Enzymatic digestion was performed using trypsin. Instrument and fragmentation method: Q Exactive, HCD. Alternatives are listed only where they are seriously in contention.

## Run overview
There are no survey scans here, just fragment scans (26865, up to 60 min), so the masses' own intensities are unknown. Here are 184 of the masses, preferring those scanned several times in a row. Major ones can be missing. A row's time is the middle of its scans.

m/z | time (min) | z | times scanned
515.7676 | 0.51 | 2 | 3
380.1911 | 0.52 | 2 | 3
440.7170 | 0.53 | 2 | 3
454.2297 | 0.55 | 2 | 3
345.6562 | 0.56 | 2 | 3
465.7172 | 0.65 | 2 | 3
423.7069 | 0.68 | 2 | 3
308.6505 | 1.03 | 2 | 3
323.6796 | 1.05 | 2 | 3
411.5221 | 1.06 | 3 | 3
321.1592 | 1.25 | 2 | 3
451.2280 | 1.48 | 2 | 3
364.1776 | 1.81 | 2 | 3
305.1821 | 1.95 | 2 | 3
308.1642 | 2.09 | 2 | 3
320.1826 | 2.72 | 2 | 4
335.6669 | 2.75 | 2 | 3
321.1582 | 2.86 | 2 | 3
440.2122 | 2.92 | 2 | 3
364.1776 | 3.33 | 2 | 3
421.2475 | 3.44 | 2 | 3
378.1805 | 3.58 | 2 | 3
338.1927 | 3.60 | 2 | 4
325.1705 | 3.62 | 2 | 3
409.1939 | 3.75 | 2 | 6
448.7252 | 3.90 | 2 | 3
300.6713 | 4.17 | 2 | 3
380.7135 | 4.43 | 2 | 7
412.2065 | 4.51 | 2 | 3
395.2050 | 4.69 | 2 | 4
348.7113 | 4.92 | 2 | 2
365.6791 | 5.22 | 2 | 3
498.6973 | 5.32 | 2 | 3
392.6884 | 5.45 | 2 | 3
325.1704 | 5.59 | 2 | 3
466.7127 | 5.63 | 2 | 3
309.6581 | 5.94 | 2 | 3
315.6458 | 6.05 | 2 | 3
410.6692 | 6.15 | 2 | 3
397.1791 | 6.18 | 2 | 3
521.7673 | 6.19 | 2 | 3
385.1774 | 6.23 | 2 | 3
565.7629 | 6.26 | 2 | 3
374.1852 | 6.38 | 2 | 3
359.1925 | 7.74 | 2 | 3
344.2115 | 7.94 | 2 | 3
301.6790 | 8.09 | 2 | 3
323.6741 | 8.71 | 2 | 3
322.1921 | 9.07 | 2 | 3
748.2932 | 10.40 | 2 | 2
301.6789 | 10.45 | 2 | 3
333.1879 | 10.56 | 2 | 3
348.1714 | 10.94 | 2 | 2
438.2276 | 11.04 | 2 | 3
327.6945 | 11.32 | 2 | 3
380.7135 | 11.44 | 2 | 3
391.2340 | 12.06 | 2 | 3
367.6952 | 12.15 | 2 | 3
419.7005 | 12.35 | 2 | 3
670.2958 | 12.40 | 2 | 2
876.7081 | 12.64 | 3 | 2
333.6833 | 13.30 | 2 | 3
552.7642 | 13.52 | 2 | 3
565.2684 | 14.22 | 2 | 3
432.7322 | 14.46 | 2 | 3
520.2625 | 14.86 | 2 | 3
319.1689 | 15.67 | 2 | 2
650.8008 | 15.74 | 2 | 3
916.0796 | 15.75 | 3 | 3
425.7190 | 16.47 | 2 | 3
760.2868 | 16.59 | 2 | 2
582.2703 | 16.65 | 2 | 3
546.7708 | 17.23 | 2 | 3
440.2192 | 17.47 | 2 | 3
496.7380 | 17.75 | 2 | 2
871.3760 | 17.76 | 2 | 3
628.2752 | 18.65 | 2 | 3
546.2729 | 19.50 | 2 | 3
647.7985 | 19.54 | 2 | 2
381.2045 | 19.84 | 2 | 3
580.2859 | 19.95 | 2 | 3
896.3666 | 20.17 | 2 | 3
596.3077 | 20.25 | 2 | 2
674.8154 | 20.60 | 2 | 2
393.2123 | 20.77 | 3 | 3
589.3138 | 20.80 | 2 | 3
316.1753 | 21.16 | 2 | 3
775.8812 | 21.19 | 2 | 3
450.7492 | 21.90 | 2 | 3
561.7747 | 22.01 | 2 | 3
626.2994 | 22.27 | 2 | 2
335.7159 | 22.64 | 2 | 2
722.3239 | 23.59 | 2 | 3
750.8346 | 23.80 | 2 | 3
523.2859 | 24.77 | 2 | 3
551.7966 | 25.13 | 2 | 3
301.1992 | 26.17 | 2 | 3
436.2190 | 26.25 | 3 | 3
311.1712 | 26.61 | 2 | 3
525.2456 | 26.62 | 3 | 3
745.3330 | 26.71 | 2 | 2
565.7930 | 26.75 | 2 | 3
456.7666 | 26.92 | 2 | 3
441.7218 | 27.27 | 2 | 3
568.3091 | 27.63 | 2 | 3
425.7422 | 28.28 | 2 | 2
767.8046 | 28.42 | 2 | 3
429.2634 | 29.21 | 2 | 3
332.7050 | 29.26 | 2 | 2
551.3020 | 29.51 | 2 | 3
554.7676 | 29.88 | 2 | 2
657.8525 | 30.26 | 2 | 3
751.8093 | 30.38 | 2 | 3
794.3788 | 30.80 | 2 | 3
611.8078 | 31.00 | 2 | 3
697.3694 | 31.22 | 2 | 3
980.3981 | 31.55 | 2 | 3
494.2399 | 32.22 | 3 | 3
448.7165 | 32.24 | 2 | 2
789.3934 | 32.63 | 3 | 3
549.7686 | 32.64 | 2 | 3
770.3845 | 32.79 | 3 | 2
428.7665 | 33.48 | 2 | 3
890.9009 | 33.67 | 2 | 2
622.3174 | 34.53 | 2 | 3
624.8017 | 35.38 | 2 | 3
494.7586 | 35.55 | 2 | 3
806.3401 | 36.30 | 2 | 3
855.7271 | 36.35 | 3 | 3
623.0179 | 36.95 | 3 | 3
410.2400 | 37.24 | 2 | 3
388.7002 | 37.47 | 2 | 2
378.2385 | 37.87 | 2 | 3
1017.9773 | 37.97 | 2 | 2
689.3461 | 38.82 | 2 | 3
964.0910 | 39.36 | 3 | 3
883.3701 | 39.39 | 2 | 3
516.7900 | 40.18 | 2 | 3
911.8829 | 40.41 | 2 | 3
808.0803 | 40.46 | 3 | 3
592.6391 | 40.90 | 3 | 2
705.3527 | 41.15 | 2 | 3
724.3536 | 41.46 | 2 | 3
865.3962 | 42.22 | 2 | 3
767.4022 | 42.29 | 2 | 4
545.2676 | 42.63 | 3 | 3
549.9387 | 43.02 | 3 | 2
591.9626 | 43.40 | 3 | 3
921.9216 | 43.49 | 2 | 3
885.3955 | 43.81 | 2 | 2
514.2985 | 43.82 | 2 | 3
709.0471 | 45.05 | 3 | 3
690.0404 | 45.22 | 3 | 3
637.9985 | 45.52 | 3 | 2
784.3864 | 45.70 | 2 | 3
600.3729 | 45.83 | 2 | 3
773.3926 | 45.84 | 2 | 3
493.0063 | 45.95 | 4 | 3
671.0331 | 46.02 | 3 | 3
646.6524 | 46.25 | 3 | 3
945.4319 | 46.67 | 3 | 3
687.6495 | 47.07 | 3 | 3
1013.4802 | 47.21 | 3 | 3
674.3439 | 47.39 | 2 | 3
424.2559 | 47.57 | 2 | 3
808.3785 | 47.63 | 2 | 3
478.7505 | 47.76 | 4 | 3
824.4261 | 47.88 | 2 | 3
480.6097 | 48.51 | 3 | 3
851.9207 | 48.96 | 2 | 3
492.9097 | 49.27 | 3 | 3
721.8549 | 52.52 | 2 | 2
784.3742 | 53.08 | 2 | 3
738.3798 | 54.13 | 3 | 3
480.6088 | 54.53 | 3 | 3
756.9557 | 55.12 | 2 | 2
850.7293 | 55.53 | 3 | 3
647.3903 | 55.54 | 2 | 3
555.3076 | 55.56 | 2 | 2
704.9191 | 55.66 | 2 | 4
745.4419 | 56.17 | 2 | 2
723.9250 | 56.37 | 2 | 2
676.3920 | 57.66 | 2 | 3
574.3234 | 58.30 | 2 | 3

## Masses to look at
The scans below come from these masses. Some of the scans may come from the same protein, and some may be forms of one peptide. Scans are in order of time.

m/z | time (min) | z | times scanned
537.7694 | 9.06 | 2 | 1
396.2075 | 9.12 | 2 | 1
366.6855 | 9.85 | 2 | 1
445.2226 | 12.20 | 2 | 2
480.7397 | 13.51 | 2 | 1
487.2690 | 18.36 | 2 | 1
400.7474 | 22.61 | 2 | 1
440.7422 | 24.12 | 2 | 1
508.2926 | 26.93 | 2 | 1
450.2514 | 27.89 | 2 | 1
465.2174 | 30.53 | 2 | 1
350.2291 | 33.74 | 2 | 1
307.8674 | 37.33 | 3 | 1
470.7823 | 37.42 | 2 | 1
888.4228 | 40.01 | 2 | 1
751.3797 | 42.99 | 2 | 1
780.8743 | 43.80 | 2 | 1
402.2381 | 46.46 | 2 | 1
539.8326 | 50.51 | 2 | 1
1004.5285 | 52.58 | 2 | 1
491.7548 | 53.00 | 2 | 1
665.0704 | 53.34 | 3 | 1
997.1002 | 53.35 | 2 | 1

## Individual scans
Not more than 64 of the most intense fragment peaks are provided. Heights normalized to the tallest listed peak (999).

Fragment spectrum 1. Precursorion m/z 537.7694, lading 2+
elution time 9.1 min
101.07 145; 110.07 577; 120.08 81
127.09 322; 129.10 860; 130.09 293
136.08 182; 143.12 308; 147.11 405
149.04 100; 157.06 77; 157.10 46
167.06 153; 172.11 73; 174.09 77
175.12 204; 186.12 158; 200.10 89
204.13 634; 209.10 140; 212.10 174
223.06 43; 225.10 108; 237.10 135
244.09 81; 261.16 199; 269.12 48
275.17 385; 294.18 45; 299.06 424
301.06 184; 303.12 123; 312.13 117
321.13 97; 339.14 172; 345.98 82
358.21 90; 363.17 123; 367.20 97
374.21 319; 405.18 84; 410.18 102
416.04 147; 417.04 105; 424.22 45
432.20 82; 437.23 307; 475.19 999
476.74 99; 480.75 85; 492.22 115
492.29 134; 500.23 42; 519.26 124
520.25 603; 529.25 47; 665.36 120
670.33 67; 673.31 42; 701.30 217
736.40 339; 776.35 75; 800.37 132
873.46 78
Putative peptide: NSHAQYVAGK (0.99)
Annotation: 147.11 (y1) | 204.13 (y2) | 275.17 (y3) | 665.36 (y6) | 736.40 (y7) | 873.46 (y8) | 437.23 (y8++) | 480.75 (y9++) | 339.14 (b3) | 410.18 (b4) | 701.30 (b6) | 800.37 (b7) | 129.10 (y1-H2O) | 130.09 (y1-NH3) | 186.12 (y2-H2O) | 321.13 (b3-H2O) | 174.09 (a2) | 673.31 (a6) | 529.25 (prec-NH3++) | 363.17 (internal AQY) | 500.23 (internal HAQY) | 101.07 (Q immonium) | 110.07 (H immonium) | 136.08 (Y immonium)

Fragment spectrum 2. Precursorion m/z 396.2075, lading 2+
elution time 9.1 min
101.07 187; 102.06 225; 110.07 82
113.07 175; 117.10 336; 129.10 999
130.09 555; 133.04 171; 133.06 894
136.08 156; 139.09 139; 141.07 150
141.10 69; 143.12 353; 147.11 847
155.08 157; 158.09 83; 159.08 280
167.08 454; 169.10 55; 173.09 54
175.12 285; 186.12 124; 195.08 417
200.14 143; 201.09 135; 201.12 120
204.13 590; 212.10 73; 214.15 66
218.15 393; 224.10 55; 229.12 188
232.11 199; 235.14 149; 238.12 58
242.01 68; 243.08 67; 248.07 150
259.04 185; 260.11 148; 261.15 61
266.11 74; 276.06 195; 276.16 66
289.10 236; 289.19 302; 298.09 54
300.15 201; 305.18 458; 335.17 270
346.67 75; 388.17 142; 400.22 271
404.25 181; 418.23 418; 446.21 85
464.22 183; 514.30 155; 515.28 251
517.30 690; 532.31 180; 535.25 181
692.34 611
Putative peptide: VC[+57.0215]QVTGK (0.99)
Annotation: 147.11 (y1) | 204.13 (y2) | 305.18 (y3) | 404.25 (y4) | 532.31 (y5) | 692.34 (y6) | 346.67 (y6++) | 260.11 (b2) | 388.17 (b3) | 129.10 (y1-H2O) | 130.09 (y1-NH3) | 186.12 (y2-H2O) | 514.30 (y5-H2O) | 515.28 (y5-NH3) | 232.11 (a2) | 101.07 (Q immonium) | 133.04 (C(cam) immonium)

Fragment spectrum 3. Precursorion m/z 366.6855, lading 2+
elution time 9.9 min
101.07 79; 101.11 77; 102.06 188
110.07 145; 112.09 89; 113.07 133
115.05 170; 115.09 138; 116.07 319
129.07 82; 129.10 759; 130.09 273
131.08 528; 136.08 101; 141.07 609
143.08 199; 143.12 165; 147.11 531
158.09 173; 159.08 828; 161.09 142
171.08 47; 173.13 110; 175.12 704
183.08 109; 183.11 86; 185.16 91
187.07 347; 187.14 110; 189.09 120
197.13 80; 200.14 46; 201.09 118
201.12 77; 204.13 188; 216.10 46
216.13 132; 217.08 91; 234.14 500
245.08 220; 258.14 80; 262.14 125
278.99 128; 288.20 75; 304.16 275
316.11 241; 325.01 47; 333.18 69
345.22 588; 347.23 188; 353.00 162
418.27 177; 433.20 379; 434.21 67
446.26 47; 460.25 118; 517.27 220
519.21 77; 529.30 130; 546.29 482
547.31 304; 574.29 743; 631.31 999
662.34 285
Putative peptide: TGGGDGLR (0.99)
Annotation: 175.12 (y1) | 288.20 (y2) | 345.22 (y3) | 460.25 (y4) | 517.27 (y5) | 574.29 (y6) | 631.31 (y7) | 159.08 (b2) | 216.10 (b3) | 158.09 (y1-NH3) | 141.07 (b2-H2O) | 131.08 (a2) | 112.09 (R-NH3 immonium)

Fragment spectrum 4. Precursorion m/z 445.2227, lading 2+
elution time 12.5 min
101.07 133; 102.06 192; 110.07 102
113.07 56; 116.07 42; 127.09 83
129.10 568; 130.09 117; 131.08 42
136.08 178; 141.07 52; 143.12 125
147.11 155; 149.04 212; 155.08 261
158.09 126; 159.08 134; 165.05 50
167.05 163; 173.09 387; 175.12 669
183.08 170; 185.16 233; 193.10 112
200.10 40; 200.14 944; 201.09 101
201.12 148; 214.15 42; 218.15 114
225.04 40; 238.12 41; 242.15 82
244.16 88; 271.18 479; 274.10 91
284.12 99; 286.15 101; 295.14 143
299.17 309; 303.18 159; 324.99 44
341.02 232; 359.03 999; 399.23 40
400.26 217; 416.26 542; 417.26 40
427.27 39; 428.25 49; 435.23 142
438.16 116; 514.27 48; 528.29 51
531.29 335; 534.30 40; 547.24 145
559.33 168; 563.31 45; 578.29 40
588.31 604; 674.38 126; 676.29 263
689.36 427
Putative peptide: EATGDLQR (0.99)
Annotation: 175.12 (y1) | 303.18 (y2) | 416.26 (y3) | 531.29 (y4) | 588.31 (y5) | 689.36 (y6) | 201.09 (b2) | 158.09 (y1-NH3) | 286.15 (y2-NH3) | 399.23 (y3-NH3) | 514.27 (y4-NH3) | 183.08 (b2-H2O) | 284.12 (b3-H2O) | 102.06 (a1) | 173.09 (a2) | 274.10 (internal TGD) | 101.07 (Q immonium)

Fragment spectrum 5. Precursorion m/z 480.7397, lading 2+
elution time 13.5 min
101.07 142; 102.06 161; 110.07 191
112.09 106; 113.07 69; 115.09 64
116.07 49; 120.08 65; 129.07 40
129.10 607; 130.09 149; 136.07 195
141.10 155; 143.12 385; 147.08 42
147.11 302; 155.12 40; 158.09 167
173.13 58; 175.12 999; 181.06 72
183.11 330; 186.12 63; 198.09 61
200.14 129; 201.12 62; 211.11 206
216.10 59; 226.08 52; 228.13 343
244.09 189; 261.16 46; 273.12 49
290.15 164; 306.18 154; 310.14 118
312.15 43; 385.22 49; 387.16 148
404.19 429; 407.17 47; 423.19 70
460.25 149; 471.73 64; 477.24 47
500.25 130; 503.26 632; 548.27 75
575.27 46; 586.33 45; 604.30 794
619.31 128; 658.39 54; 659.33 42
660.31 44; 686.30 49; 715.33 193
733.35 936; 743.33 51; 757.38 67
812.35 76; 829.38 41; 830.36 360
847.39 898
Putative peptide: INETVNDR (0.99)
Annotation: 175.12 (y1) | 290.15 (y2) | 404.19 (y3) | 503.26 (y4) | 604.30 (y5) | 733.35 (y6) | 847.39 (y7) | 228.13 (b2) | 158.09 (y1-NH3) | 273.12 (y2-NH3) | 387.16 (y3-NH3) | 715.33 (y6-H2O) | 829.38 (y7-H2O) | 830.36 (y7-NH3) | 211.11 (b2-NH3) | 200.14 (a2) | 471.73 (prec-H2O++) | 173.13 (internal TV-CO) | 183.11 (internal TV-H2O) | 201.12 (internal TV) | 216.10 (internal NE-CO) | 226.08 (internal NE-H2O) | 244.09 (internal NE) | 102.06 (E immonium) | 112.09 (R-NH3 immonium)

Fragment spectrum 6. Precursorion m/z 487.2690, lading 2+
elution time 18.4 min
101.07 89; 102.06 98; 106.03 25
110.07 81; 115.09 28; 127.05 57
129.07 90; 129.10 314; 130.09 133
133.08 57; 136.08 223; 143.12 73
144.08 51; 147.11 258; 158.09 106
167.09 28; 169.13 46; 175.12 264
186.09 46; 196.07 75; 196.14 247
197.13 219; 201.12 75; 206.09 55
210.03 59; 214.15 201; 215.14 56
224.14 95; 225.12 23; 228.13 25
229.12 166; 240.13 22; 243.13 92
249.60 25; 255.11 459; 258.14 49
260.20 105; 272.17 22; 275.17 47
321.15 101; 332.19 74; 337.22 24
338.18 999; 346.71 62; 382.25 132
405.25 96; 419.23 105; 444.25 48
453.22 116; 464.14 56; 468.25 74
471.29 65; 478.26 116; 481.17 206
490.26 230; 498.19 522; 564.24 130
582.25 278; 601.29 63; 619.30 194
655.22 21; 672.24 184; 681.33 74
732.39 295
Putative peptide: QILEASGQK (0.99)
Annotation: 147.11 (y1) | 275.17 (y2) | 332.19 (y3) | 419.23 (y4) | 490.26 (y5) | 619.30 (y6) | 732.39 (y7) | 129.10 (y1-H2O) | 130.09 (y1-NH3) | 258.14 (y2-NH3) | 601.29 (y6-H2O) | 224.14 (b2-H2O) | 225.12 (b2-NH3) | 337.22 (b3-H2O) | 101.07 (a1) | 214.15 (a2) | 478.26 (prec-H2O++) | 102.06 (E immonium)

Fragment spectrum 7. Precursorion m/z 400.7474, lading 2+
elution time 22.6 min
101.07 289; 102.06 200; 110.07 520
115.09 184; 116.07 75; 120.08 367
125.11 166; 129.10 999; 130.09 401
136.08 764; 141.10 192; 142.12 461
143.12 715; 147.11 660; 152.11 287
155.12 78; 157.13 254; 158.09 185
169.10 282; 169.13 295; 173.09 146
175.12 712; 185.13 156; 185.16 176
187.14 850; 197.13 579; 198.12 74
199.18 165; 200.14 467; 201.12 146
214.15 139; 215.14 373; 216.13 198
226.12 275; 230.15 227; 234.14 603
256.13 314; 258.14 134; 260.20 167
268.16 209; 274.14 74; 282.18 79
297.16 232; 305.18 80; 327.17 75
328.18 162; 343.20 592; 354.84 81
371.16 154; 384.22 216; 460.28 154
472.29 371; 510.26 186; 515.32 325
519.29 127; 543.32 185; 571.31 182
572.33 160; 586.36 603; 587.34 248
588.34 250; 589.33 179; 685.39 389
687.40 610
Putative peptide: LTALPASK (0.90)
Annotation: 147.11 (y1) | 234.14 (y2) | 305.18 (y3) | 515.32 (y5) | 586.36 (y6) | 687.40 (y7) | 215.14 (b2) | 129.10 (y1-H2O) | 130.09 (y1-NH3) | 216.13 (y2-H2O) | 384.22 (y4-H2O) | 197.13 (b2-H2O) | 268.16 (b3-H2O) | 187.14 (a2) | 256.13 (internal PAS) | 282.18 (internal ALP)

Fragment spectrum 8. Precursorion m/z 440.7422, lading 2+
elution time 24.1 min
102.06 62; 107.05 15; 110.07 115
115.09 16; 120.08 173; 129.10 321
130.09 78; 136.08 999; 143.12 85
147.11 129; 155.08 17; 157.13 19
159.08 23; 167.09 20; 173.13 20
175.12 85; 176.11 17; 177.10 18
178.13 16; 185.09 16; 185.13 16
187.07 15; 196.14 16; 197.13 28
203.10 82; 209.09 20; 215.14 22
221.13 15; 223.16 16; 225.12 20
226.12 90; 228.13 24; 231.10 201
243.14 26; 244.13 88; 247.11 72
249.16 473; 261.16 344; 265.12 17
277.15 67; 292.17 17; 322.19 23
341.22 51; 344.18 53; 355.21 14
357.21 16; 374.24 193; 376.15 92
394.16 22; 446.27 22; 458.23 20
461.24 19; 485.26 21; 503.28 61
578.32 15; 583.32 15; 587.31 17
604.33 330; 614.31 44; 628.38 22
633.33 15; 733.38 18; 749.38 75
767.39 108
Putative peptide: LYTEINK (0.99)
Annotation: 147.11 (y1) | 261.16 (y2) | 374.24 (y3) | 503.28 (y4) | 604.33 (y5) | 767.39 (y6) | 277.15 (b2) | 129.10 (y1-H2O) | 130.09 (y1-NH3) | 243.14 (y2-H2O) | 244.13 (y2-NH3) | 357.21 (y3-NH3) | 587.31 (y5-NH3) | 749.38 (y6-H2O) | 249.16 (a2) | 203.10 (internal TE-CO) | 228.13 (internal IN) | 231.10 (internal TE) | 247.11 (internal YT-H2O) | 265.12 (internal YT) | 344.18 (internal TEI) | 376.15 (internal YTE-H2O) | 394.16 (internal YTE) | 102.06 (E immonium) | 136.08 (Y immonium)

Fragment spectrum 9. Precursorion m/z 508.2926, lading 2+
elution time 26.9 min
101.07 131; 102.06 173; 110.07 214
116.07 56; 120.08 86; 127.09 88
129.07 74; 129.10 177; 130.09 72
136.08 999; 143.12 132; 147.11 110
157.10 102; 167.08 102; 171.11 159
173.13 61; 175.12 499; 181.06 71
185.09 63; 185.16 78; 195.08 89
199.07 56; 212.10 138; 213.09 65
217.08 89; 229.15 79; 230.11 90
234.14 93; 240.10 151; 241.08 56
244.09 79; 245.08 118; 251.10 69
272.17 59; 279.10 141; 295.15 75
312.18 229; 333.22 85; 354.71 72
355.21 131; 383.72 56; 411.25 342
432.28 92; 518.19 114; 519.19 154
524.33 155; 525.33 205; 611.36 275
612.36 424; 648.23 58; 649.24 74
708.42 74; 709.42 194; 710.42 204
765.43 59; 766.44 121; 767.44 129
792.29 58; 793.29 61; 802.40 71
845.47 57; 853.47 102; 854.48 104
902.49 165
Putative peptide: LGADQVVVSK (0.90)
Annotation: 147.11 (y1) | 234.14 (y2) | 333.22 (y3) | 432.28 (y4) | 845.47 (y8) | 902.49 (y9) | 171.11 (b2) | 129.10 (y1-H2O) | 130.09 (y1-NH3) | 143.12 (a2) | 101.07 (Q immonium)

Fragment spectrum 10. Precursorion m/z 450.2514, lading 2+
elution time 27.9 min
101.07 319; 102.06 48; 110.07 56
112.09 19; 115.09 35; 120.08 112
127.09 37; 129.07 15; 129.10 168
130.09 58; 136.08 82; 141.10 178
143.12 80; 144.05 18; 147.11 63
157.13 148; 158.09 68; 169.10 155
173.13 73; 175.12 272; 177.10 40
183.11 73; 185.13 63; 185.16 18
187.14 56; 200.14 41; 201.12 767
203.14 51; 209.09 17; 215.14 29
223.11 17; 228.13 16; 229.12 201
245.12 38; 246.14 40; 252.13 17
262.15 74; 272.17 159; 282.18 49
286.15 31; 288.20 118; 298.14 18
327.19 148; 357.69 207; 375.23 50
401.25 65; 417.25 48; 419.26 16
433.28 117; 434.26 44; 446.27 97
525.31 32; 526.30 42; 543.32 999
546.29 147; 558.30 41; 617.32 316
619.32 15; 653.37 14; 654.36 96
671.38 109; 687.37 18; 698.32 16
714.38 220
Putative peptide: DLQPALSR (0.99)
Annotation: 175.12 (y1) | 262.15 (y2) | 375.23 (y3) | 446.27 (y4) | 543.32 (y5) | 671.38 (y6) | 229.12 (b2) | 158.09 (y1-NH3) | 245.12 (y2-NH3) | 525.31 (y5-H2O) | 526.30 (y5-NH3) | 653.37 (y6-H2O) | 654.36 (y6-NH3) | 327.19 (y6-H2O++) | 201.12 (a2) | 141.10 (internal PA-CO) | 157.13 (internal AL-CO) | 169.10 (internal PA) | 185.13 (internal AL) | 282.18 (internal PAL) | 101.07 (Q immonium) | 112.09 (R-NH3 immonium)

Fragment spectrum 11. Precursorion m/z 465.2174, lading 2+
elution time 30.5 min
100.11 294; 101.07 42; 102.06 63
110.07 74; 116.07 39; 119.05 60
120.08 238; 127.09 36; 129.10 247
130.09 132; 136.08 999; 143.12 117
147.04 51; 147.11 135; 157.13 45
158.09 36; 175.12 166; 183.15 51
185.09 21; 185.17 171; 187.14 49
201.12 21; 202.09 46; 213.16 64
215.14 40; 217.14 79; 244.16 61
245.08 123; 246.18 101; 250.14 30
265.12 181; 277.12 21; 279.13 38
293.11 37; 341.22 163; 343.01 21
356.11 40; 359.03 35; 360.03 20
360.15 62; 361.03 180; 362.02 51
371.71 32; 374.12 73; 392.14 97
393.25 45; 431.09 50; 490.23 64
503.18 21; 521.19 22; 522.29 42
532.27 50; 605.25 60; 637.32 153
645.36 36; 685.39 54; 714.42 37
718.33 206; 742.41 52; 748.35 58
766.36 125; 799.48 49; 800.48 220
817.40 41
Putative peptide: YEDEFVK (0.99)
Annotation: 147.11 (y1) | 246.18 (y2) | 393.25 (y3) | 522.29 (y4) | 637.32 (y5) | 766.36 (y6) | 293.11 (b2) | 129.10 (y1-H2O) | 130.09 (y1-NH3) | 748.35 (y6-H2O) | 265.12 (a2) | 356.11 (internal EDE-H2O) | 374.12 (internal EDE) | 392.14 (internal DEF) | 521.19 (internal EDEF) | 102.06 (E immonium) | 120.08 (F immonium) | 136.08 (Y immonium)

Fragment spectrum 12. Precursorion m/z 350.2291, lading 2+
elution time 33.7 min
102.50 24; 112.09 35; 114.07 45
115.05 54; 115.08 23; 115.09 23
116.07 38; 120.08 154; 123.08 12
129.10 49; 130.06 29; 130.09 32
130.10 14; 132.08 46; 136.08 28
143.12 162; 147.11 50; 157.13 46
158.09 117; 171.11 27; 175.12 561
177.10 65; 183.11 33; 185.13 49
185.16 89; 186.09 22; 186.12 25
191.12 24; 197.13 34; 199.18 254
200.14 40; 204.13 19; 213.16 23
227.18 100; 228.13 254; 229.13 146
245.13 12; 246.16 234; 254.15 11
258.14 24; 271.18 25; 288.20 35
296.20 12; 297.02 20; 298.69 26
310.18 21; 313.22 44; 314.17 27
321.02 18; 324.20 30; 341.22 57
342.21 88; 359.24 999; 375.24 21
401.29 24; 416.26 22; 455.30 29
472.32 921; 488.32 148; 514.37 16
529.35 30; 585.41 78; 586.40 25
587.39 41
Putative peptide: GGLILAR (0.95)
Annotation: 175.12 (y1) | 246.16 (y2) | 359.24 (y3) | 472.32 (y4) | 585.41 (y5) | 115.05 (b2) | 228.13 (b3) | 341.22 (b4) | 158.09 (y1-NH3) | 229.13 (y2-NH3) | 342.21 (y3-NH3) | 455.30 (y4-NH3) | 200.14 (a3) | 313.22 (a4) | 143.12 (internal GL-CO) | 157.13 (internal LA-CO) | 171.11 (internal GL) | 185.13 (internal LA) | 199.18 (internal LI-CO) | 227.18 (internal LI) | 112.09 (R-NH3 immonium)

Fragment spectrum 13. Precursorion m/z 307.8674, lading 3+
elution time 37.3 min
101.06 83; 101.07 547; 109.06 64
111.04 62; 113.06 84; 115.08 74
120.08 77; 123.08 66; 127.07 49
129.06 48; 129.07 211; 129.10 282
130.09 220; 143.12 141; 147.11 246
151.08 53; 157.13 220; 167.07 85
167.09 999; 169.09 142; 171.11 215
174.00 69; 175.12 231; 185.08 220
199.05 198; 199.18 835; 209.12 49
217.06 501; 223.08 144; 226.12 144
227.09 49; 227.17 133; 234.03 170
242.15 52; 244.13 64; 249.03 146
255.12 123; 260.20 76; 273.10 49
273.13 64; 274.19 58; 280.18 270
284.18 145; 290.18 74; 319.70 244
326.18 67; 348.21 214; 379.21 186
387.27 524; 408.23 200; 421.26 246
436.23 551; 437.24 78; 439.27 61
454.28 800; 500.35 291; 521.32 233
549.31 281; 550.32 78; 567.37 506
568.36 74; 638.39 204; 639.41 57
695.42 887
Putative peptide: LLGAIH[+57.0215]LK (0.90)
Annotation: 147.11 (y1) | 260.20 (y2) | 454.28 (y3) | 567.37 (y4) | 284.18 (y4++) | 638.39 (y5) | 319.70 (y5++) | 695.42 (y6) | 348.21 (y6++) | 227.17 (b2) | 129.10 (y1-H2O) | 130.09 (y1-NH3) | 199.18 (a2) | 242.15 (internal LGA) | 379.21 (internal AIH[+57.0215]) | 421.26 (internal IH[+57.0215]L) | 436.23 (internal GAIH[+57.0215])

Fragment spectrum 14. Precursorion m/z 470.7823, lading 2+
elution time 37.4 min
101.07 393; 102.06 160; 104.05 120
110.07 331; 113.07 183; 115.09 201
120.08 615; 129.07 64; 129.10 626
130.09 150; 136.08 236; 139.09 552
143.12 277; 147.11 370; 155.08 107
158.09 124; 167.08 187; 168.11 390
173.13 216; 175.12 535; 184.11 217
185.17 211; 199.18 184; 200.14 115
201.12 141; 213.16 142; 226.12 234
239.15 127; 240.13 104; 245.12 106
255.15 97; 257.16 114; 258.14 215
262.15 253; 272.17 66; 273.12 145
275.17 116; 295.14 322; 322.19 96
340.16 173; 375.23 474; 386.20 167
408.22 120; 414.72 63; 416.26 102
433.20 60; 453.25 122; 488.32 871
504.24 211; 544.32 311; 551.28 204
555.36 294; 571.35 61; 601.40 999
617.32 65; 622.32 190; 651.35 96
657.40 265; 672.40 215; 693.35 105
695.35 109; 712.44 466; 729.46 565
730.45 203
Putative peptide: [+57.0215]-GPQLILSR (0.75)
Annotation: 175.12 (y1) | 262.15 (y2) | 375.23 (y3) | 488.32 (y4) | 601.40 (y5) | 729.46 (y6) | 340.16 (b3) | 453.25 (b4) | 158.09 (y1-NH3) | 245.12 (y2-NH3) | 712.44 (y6-NH3) | 184.11 (a2) | 101.07 (Q immonium)

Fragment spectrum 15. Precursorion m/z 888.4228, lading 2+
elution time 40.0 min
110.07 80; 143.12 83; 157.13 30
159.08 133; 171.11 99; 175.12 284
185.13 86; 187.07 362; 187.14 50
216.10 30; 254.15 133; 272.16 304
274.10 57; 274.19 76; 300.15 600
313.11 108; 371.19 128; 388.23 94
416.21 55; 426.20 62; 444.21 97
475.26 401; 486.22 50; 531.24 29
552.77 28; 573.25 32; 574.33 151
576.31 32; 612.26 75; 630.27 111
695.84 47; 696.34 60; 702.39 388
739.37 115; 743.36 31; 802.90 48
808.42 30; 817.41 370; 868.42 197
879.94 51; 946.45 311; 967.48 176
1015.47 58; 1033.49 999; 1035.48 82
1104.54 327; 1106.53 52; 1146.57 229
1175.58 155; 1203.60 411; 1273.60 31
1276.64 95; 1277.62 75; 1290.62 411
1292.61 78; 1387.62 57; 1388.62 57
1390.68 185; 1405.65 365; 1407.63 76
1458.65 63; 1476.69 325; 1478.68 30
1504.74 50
Putative peptide: DAIADSGLSEDQVSNVR (0.99)
Annotation: 175.12 (y1) | 274.19 (y2) | 388.23 (y3) | 475.26 (y4) | 574.33 (y5) | 702.39 (y6) | 817.41 (y7) | 946.45 (y8) | 1033.49 (y9) | 1146.57 (y10) | 1203.60 (y11) | 1290.62 (y12) | 1405.65 (y13) | 1476.69 (y14) | 187.07 (b2) | 300.15 (b3) | 371.19 (b4) | 486.22 (b5) | 573.25 (b6) | 630.27 (b7) | 743.36 (b8) | 1388.62 (b14) | 1273.60 (y12-NH3) | 612.26 (b7-H2O) | 159.08 (a2) | 272.16 (a3) | 143.12 (internal GL-CO) | 157.13 (internal AI-CO) | 171.11 (internal GL) | 185.13 (internal AI) | 274.10 (internal ADS)

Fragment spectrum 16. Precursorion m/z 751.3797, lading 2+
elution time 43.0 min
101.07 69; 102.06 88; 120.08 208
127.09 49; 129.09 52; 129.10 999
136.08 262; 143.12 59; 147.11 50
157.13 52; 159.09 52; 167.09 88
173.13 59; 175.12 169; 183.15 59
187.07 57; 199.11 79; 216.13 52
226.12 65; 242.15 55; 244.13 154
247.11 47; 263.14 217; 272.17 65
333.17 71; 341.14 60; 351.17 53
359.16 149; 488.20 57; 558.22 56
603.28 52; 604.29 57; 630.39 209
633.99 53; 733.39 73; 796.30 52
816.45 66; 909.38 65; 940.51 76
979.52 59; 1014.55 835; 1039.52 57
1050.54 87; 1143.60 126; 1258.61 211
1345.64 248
Putative peptide: [+57.0215]-VSDEPTADLLTQR (0.80)
Annotation: 175.12 (y1) | 630.39 (y5) | 816.45 (y7) | 1014.55 (y9) | 1143.60 (y10) | 1258.61 (y11) | 1345.64 (y12) | 244.13 (b2) | 359.16 (b3) | 488.20 (b4) | 226.12 (b2-H2O) | 341.14 (b3-H2O) | 129.10 (a1) | 216.13 (a2) | 187.07 (internal AD) | 199.11 (internal PT) | 101.07 (Q immonium) | 102.06 (E immonium)

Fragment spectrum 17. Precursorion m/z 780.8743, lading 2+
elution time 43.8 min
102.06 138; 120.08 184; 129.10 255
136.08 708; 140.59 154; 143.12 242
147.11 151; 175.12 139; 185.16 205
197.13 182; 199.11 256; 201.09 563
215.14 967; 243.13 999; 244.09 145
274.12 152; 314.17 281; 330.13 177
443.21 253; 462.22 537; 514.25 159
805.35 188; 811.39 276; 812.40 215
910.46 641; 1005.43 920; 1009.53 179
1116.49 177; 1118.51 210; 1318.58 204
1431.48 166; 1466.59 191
Putative peptide: IEAEIAELDDGEEK (0.90)
Annotation: 147.11 (y1) | 462.22 (y4) | 805.35 (y7) | 1005.43 (y9) | 1118.51 (y10) | 1318.58 (y12) | 243.13 (b2) | 314.17 (b3) | 443.21 (b4) | 129.10 (y1-H2O) | 215.14 (a2) | 201.09 (internal EA) | 330.13 (internal EAE) | 102.06 (E immonium)

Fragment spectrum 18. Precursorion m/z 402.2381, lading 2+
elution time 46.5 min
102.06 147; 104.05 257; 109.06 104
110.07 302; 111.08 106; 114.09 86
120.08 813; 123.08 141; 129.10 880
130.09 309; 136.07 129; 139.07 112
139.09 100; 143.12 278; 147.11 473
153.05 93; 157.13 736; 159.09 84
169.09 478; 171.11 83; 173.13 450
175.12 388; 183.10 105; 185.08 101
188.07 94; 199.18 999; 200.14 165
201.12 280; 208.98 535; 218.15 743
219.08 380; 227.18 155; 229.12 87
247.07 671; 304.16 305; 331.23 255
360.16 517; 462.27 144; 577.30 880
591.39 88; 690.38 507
Putative peptide: LLDMLAK (0.98)
Annotation: 147.11 (y1) | 218.15 (y2) | 331.23 (y3) | 462.27 (y4) | 577.30 (y5) | 690.38 (y6) | 227.18 (b2) | 129.10 (y1-H2O) | 130.09 (y1-NH3) | 201.12 (y2-NH3) | 199.18 (a2) | 360.16 (internal LDM) | 104.05 (M immonium)

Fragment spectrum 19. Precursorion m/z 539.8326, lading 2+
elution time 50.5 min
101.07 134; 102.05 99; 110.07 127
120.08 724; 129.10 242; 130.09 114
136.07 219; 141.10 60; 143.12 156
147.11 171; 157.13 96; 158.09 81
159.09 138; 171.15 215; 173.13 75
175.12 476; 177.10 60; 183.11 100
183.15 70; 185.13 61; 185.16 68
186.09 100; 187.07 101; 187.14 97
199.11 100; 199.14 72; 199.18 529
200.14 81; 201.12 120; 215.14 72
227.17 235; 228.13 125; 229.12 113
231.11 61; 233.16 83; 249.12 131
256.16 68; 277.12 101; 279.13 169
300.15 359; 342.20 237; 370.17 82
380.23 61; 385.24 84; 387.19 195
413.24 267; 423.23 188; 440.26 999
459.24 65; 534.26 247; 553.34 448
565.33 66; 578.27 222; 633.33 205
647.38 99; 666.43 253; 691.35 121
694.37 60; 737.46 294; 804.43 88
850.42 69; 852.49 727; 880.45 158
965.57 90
Putative peptide: ILDALLPPAR (0.99)
Annotation: 175.12 (y1) | 440.26 (y4) | 553.34 (y5) | 666.43 (y6) | 737.46 (y7) | 852.49 (y8) | 965.57 (y9) | 227.17 (b2) | 342.20 (b3) | 413.24 (b4) | 158.09 (y1-NH3) | 423.23 (y4-NH3) | 199.18 (a2) | 385.24 (a4) | 157.13 (internal AL-CO) | 185.13 (internal AL) | 187.07 (internal DA) | 201.12 (internal LD-CO) | 229.12 (internal LD) | 300.15 (internal LDA)

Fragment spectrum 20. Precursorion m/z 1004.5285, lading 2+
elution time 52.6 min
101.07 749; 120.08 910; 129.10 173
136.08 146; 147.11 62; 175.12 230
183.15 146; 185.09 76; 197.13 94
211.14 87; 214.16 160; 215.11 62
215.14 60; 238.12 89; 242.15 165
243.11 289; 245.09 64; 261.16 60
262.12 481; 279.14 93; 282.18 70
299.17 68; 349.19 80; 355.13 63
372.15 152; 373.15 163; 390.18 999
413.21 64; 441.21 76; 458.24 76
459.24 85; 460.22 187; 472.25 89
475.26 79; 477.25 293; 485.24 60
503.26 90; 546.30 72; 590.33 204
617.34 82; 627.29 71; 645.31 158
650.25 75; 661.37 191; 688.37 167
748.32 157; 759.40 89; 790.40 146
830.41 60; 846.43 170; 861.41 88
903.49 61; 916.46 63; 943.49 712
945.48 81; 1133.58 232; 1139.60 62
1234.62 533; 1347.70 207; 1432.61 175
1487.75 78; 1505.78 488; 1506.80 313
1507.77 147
Putative peptide: FNQIGTLTETLEAIQMAK (0.99)
Annotation: 147.11 (y1) | 349.19 (y3) | 477.25 (y4) | 590.33 (y5) | 661.37 (y6) | 790.40 (y7) | 903.49 (y8) | 1133.58 (y10) | 1234.62 (y11) | 1505.78 (y14) | 262.12 (b2) | 390.18 (b3) | 503.26 (b4) | 1347.70 (b12) | 129.10 (y1-H2O) | 460.22 (y4-NH3) | 1487.75 (y14-H2O) | 245.09 (b2-NH3) | 373.15 (b3-NH3) | 485.24 (b4-H2O) | 475.26 (a4) | 197.13 (internal TL-H2O) | 214.16 (internal QI-CO) | 215.11 (internal NQ-CO) | 215.14 (internal TL) | 242.15 (internal QI) | 243.11 (internal NQ) | 299.17 (internal QIG) | 413.21 (internal NQIG) | 101.07 (Q immonium) | 120.08 (F immonium)

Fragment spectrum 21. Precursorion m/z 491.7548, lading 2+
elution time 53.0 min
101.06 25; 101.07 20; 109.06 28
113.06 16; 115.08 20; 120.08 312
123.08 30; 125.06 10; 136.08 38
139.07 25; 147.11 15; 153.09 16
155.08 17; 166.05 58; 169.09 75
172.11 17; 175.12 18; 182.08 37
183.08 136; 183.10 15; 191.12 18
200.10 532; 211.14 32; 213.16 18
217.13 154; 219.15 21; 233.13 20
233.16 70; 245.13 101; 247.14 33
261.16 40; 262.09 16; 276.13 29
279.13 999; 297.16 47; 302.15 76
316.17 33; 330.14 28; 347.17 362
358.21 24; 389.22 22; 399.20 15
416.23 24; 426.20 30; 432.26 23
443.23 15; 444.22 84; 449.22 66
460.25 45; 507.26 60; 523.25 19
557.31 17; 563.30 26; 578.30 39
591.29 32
Putative peptide: AQFIPFPY (0.99)
Annotation: 182.08 (y1) | 279.13 (y2) | 426.20 (y3) | 523.25 (y4) | 200.10 (b2) | 347.17 (b3) | 460.25 (b4) | 557.31 (b5) | 183.08 (b2-NH3) | 330.14 (b3-NH3) | 443.23 (b4-NH3) | 172.11 (a2) | 432.26 (a4) | 211.14 (internal IP) | 217.13 (internal PF-CO) | 233.16 (internal FI-CO) | 245.13 (internal PF) | 261.16 (internal FI) | 276.13 (internal QF) | 358.21 (internal FIP) | 389.22 (internal QFI) | 101.07 (Q immonium) | 120.08 (F immonium) | 136.08 (Y immonium)

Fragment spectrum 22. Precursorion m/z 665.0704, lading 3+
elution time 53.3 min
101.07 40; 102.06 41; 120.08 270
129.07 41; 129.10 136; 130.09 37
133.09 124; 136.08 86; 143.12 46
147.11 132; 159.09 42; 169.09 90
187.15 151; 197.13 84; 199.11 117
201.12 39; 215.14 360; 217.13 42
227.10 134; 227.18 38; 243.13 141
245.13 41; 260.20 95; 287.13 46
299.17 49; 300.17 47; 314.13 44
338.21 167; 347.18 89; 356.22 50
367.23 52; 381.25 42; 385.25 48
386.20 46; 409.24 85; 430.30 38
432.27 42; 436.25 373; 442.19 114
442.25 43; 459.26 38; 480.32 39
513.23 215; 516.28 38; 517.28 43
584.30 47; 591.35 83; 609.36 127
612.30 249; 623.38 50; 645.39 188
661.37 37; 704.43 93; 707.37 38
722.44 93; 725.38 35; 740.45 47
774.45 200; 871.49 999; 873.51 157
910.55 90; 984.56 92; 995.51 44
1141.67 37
Putative peptide: EILAVTLLGVIPESQAVLK (0.99)
Annotation: 147.11 (y1) | 260.20 (y2) | 430.30 (y4) | 645.39 (y6) | 871.49 (y8) | 436.25 (y8++) | 984.56 (y9) | 243.13 (b2) | 356.22 (b3) | 740.45 (b7) | 910.55 (b9) | 129.10 (y1-H2O) | 130.09 (y1-NH3) | 338.21 (b3-H2O) | 409.24 (b4-H2O) | 609.36 (b6-H2O) | 722.44 (b7-H2O) | 102.06 (a1) | 215.14 (a2) | 199.11 (internal PE-CO) | 201.12 (internal VT) | 227.10 (internal PE) | 227.18 (internal IL) | 287.13 (internal SQA) | 299.17 (internal QAV) | 314.13 (internal PES) | 367.23 (internal GVIP) | 385.25 (internal LAVT) | 386.20 (internal SQAV) | 442.19 (internal PESQ) | 513.23 (internal PESQA) | 612.30 (internal PESQAV) | 101.07 (Q immonium)

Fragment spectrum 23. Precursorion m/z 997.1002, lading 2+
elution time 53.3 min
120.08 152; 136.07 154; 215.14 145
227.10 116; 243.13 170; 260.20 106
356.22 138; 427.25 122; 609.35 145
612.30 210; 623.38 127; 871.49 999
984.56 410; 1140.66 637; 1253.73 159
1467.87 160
The same neutral mass as scan 22, in a different charge state and at about the same time. Shared peaks include that scan's b2, b3, y2, y8 and y9.
Putative peptide: EILAVTLLGVIPESQAVLK (0.99)
Annotation: 260.20 (y2) | 871.49 (y8) | 984.56 (y9) | 1140.66 (y11) | 1253.73 (y12) | 1467.87 (y14) | 243.13 (b2) | 356.22 (b3) | 427.25 (b4) | 609.35 (b6-H2O) | 215.14 (a2) | 227.10 (internal PE) | 612.30 (internal PESQAV)

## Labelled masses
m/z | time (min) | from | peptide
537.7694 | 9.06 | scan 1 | NSHAQYVAGK
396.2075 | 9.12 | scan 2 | VC[+57.0215]QVTGK
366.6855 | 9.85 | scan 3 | TGGGDGLR
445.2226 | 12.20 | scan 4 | EATGDLQR
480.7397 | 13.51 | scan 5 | INETVNDR
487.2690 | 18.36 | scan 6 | QILEASGQK
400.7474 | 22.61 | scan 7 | LTALPASK
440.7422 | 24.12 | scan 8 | LYTEINK
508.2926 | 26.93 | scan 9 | LGADQVVVSK
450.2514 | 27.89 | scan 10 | DLQPALSR
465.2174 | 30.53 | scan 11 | YEDEFVK
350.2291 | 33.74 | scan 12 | GGLILAR
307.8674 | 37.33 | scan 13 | LLGAIH[+57.0215]LK
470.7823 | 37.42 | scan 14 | [+57.0215]-GPQLILSR (uncertain)
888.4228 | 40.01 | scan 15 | DAIADSGLSEDQVSNVR
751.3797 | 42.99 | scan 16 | [+57.0215]-VSDEPTADLLTQR (uncertain)
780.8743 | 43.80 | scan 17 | IEAEIAELDDGEEK
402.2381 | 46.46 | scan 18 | LLDMLAK
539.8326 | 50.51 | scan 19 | ILDALLPPAR
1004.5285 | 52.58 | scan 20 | FNQIGTLTETLEAIQMAK
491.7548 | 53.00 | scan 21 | AQFIPFPY
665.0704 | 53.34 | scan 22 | EILAVTLLGVIPESQAVLK
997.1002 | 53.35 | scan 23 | EILAVTLLGVIPESQAVLK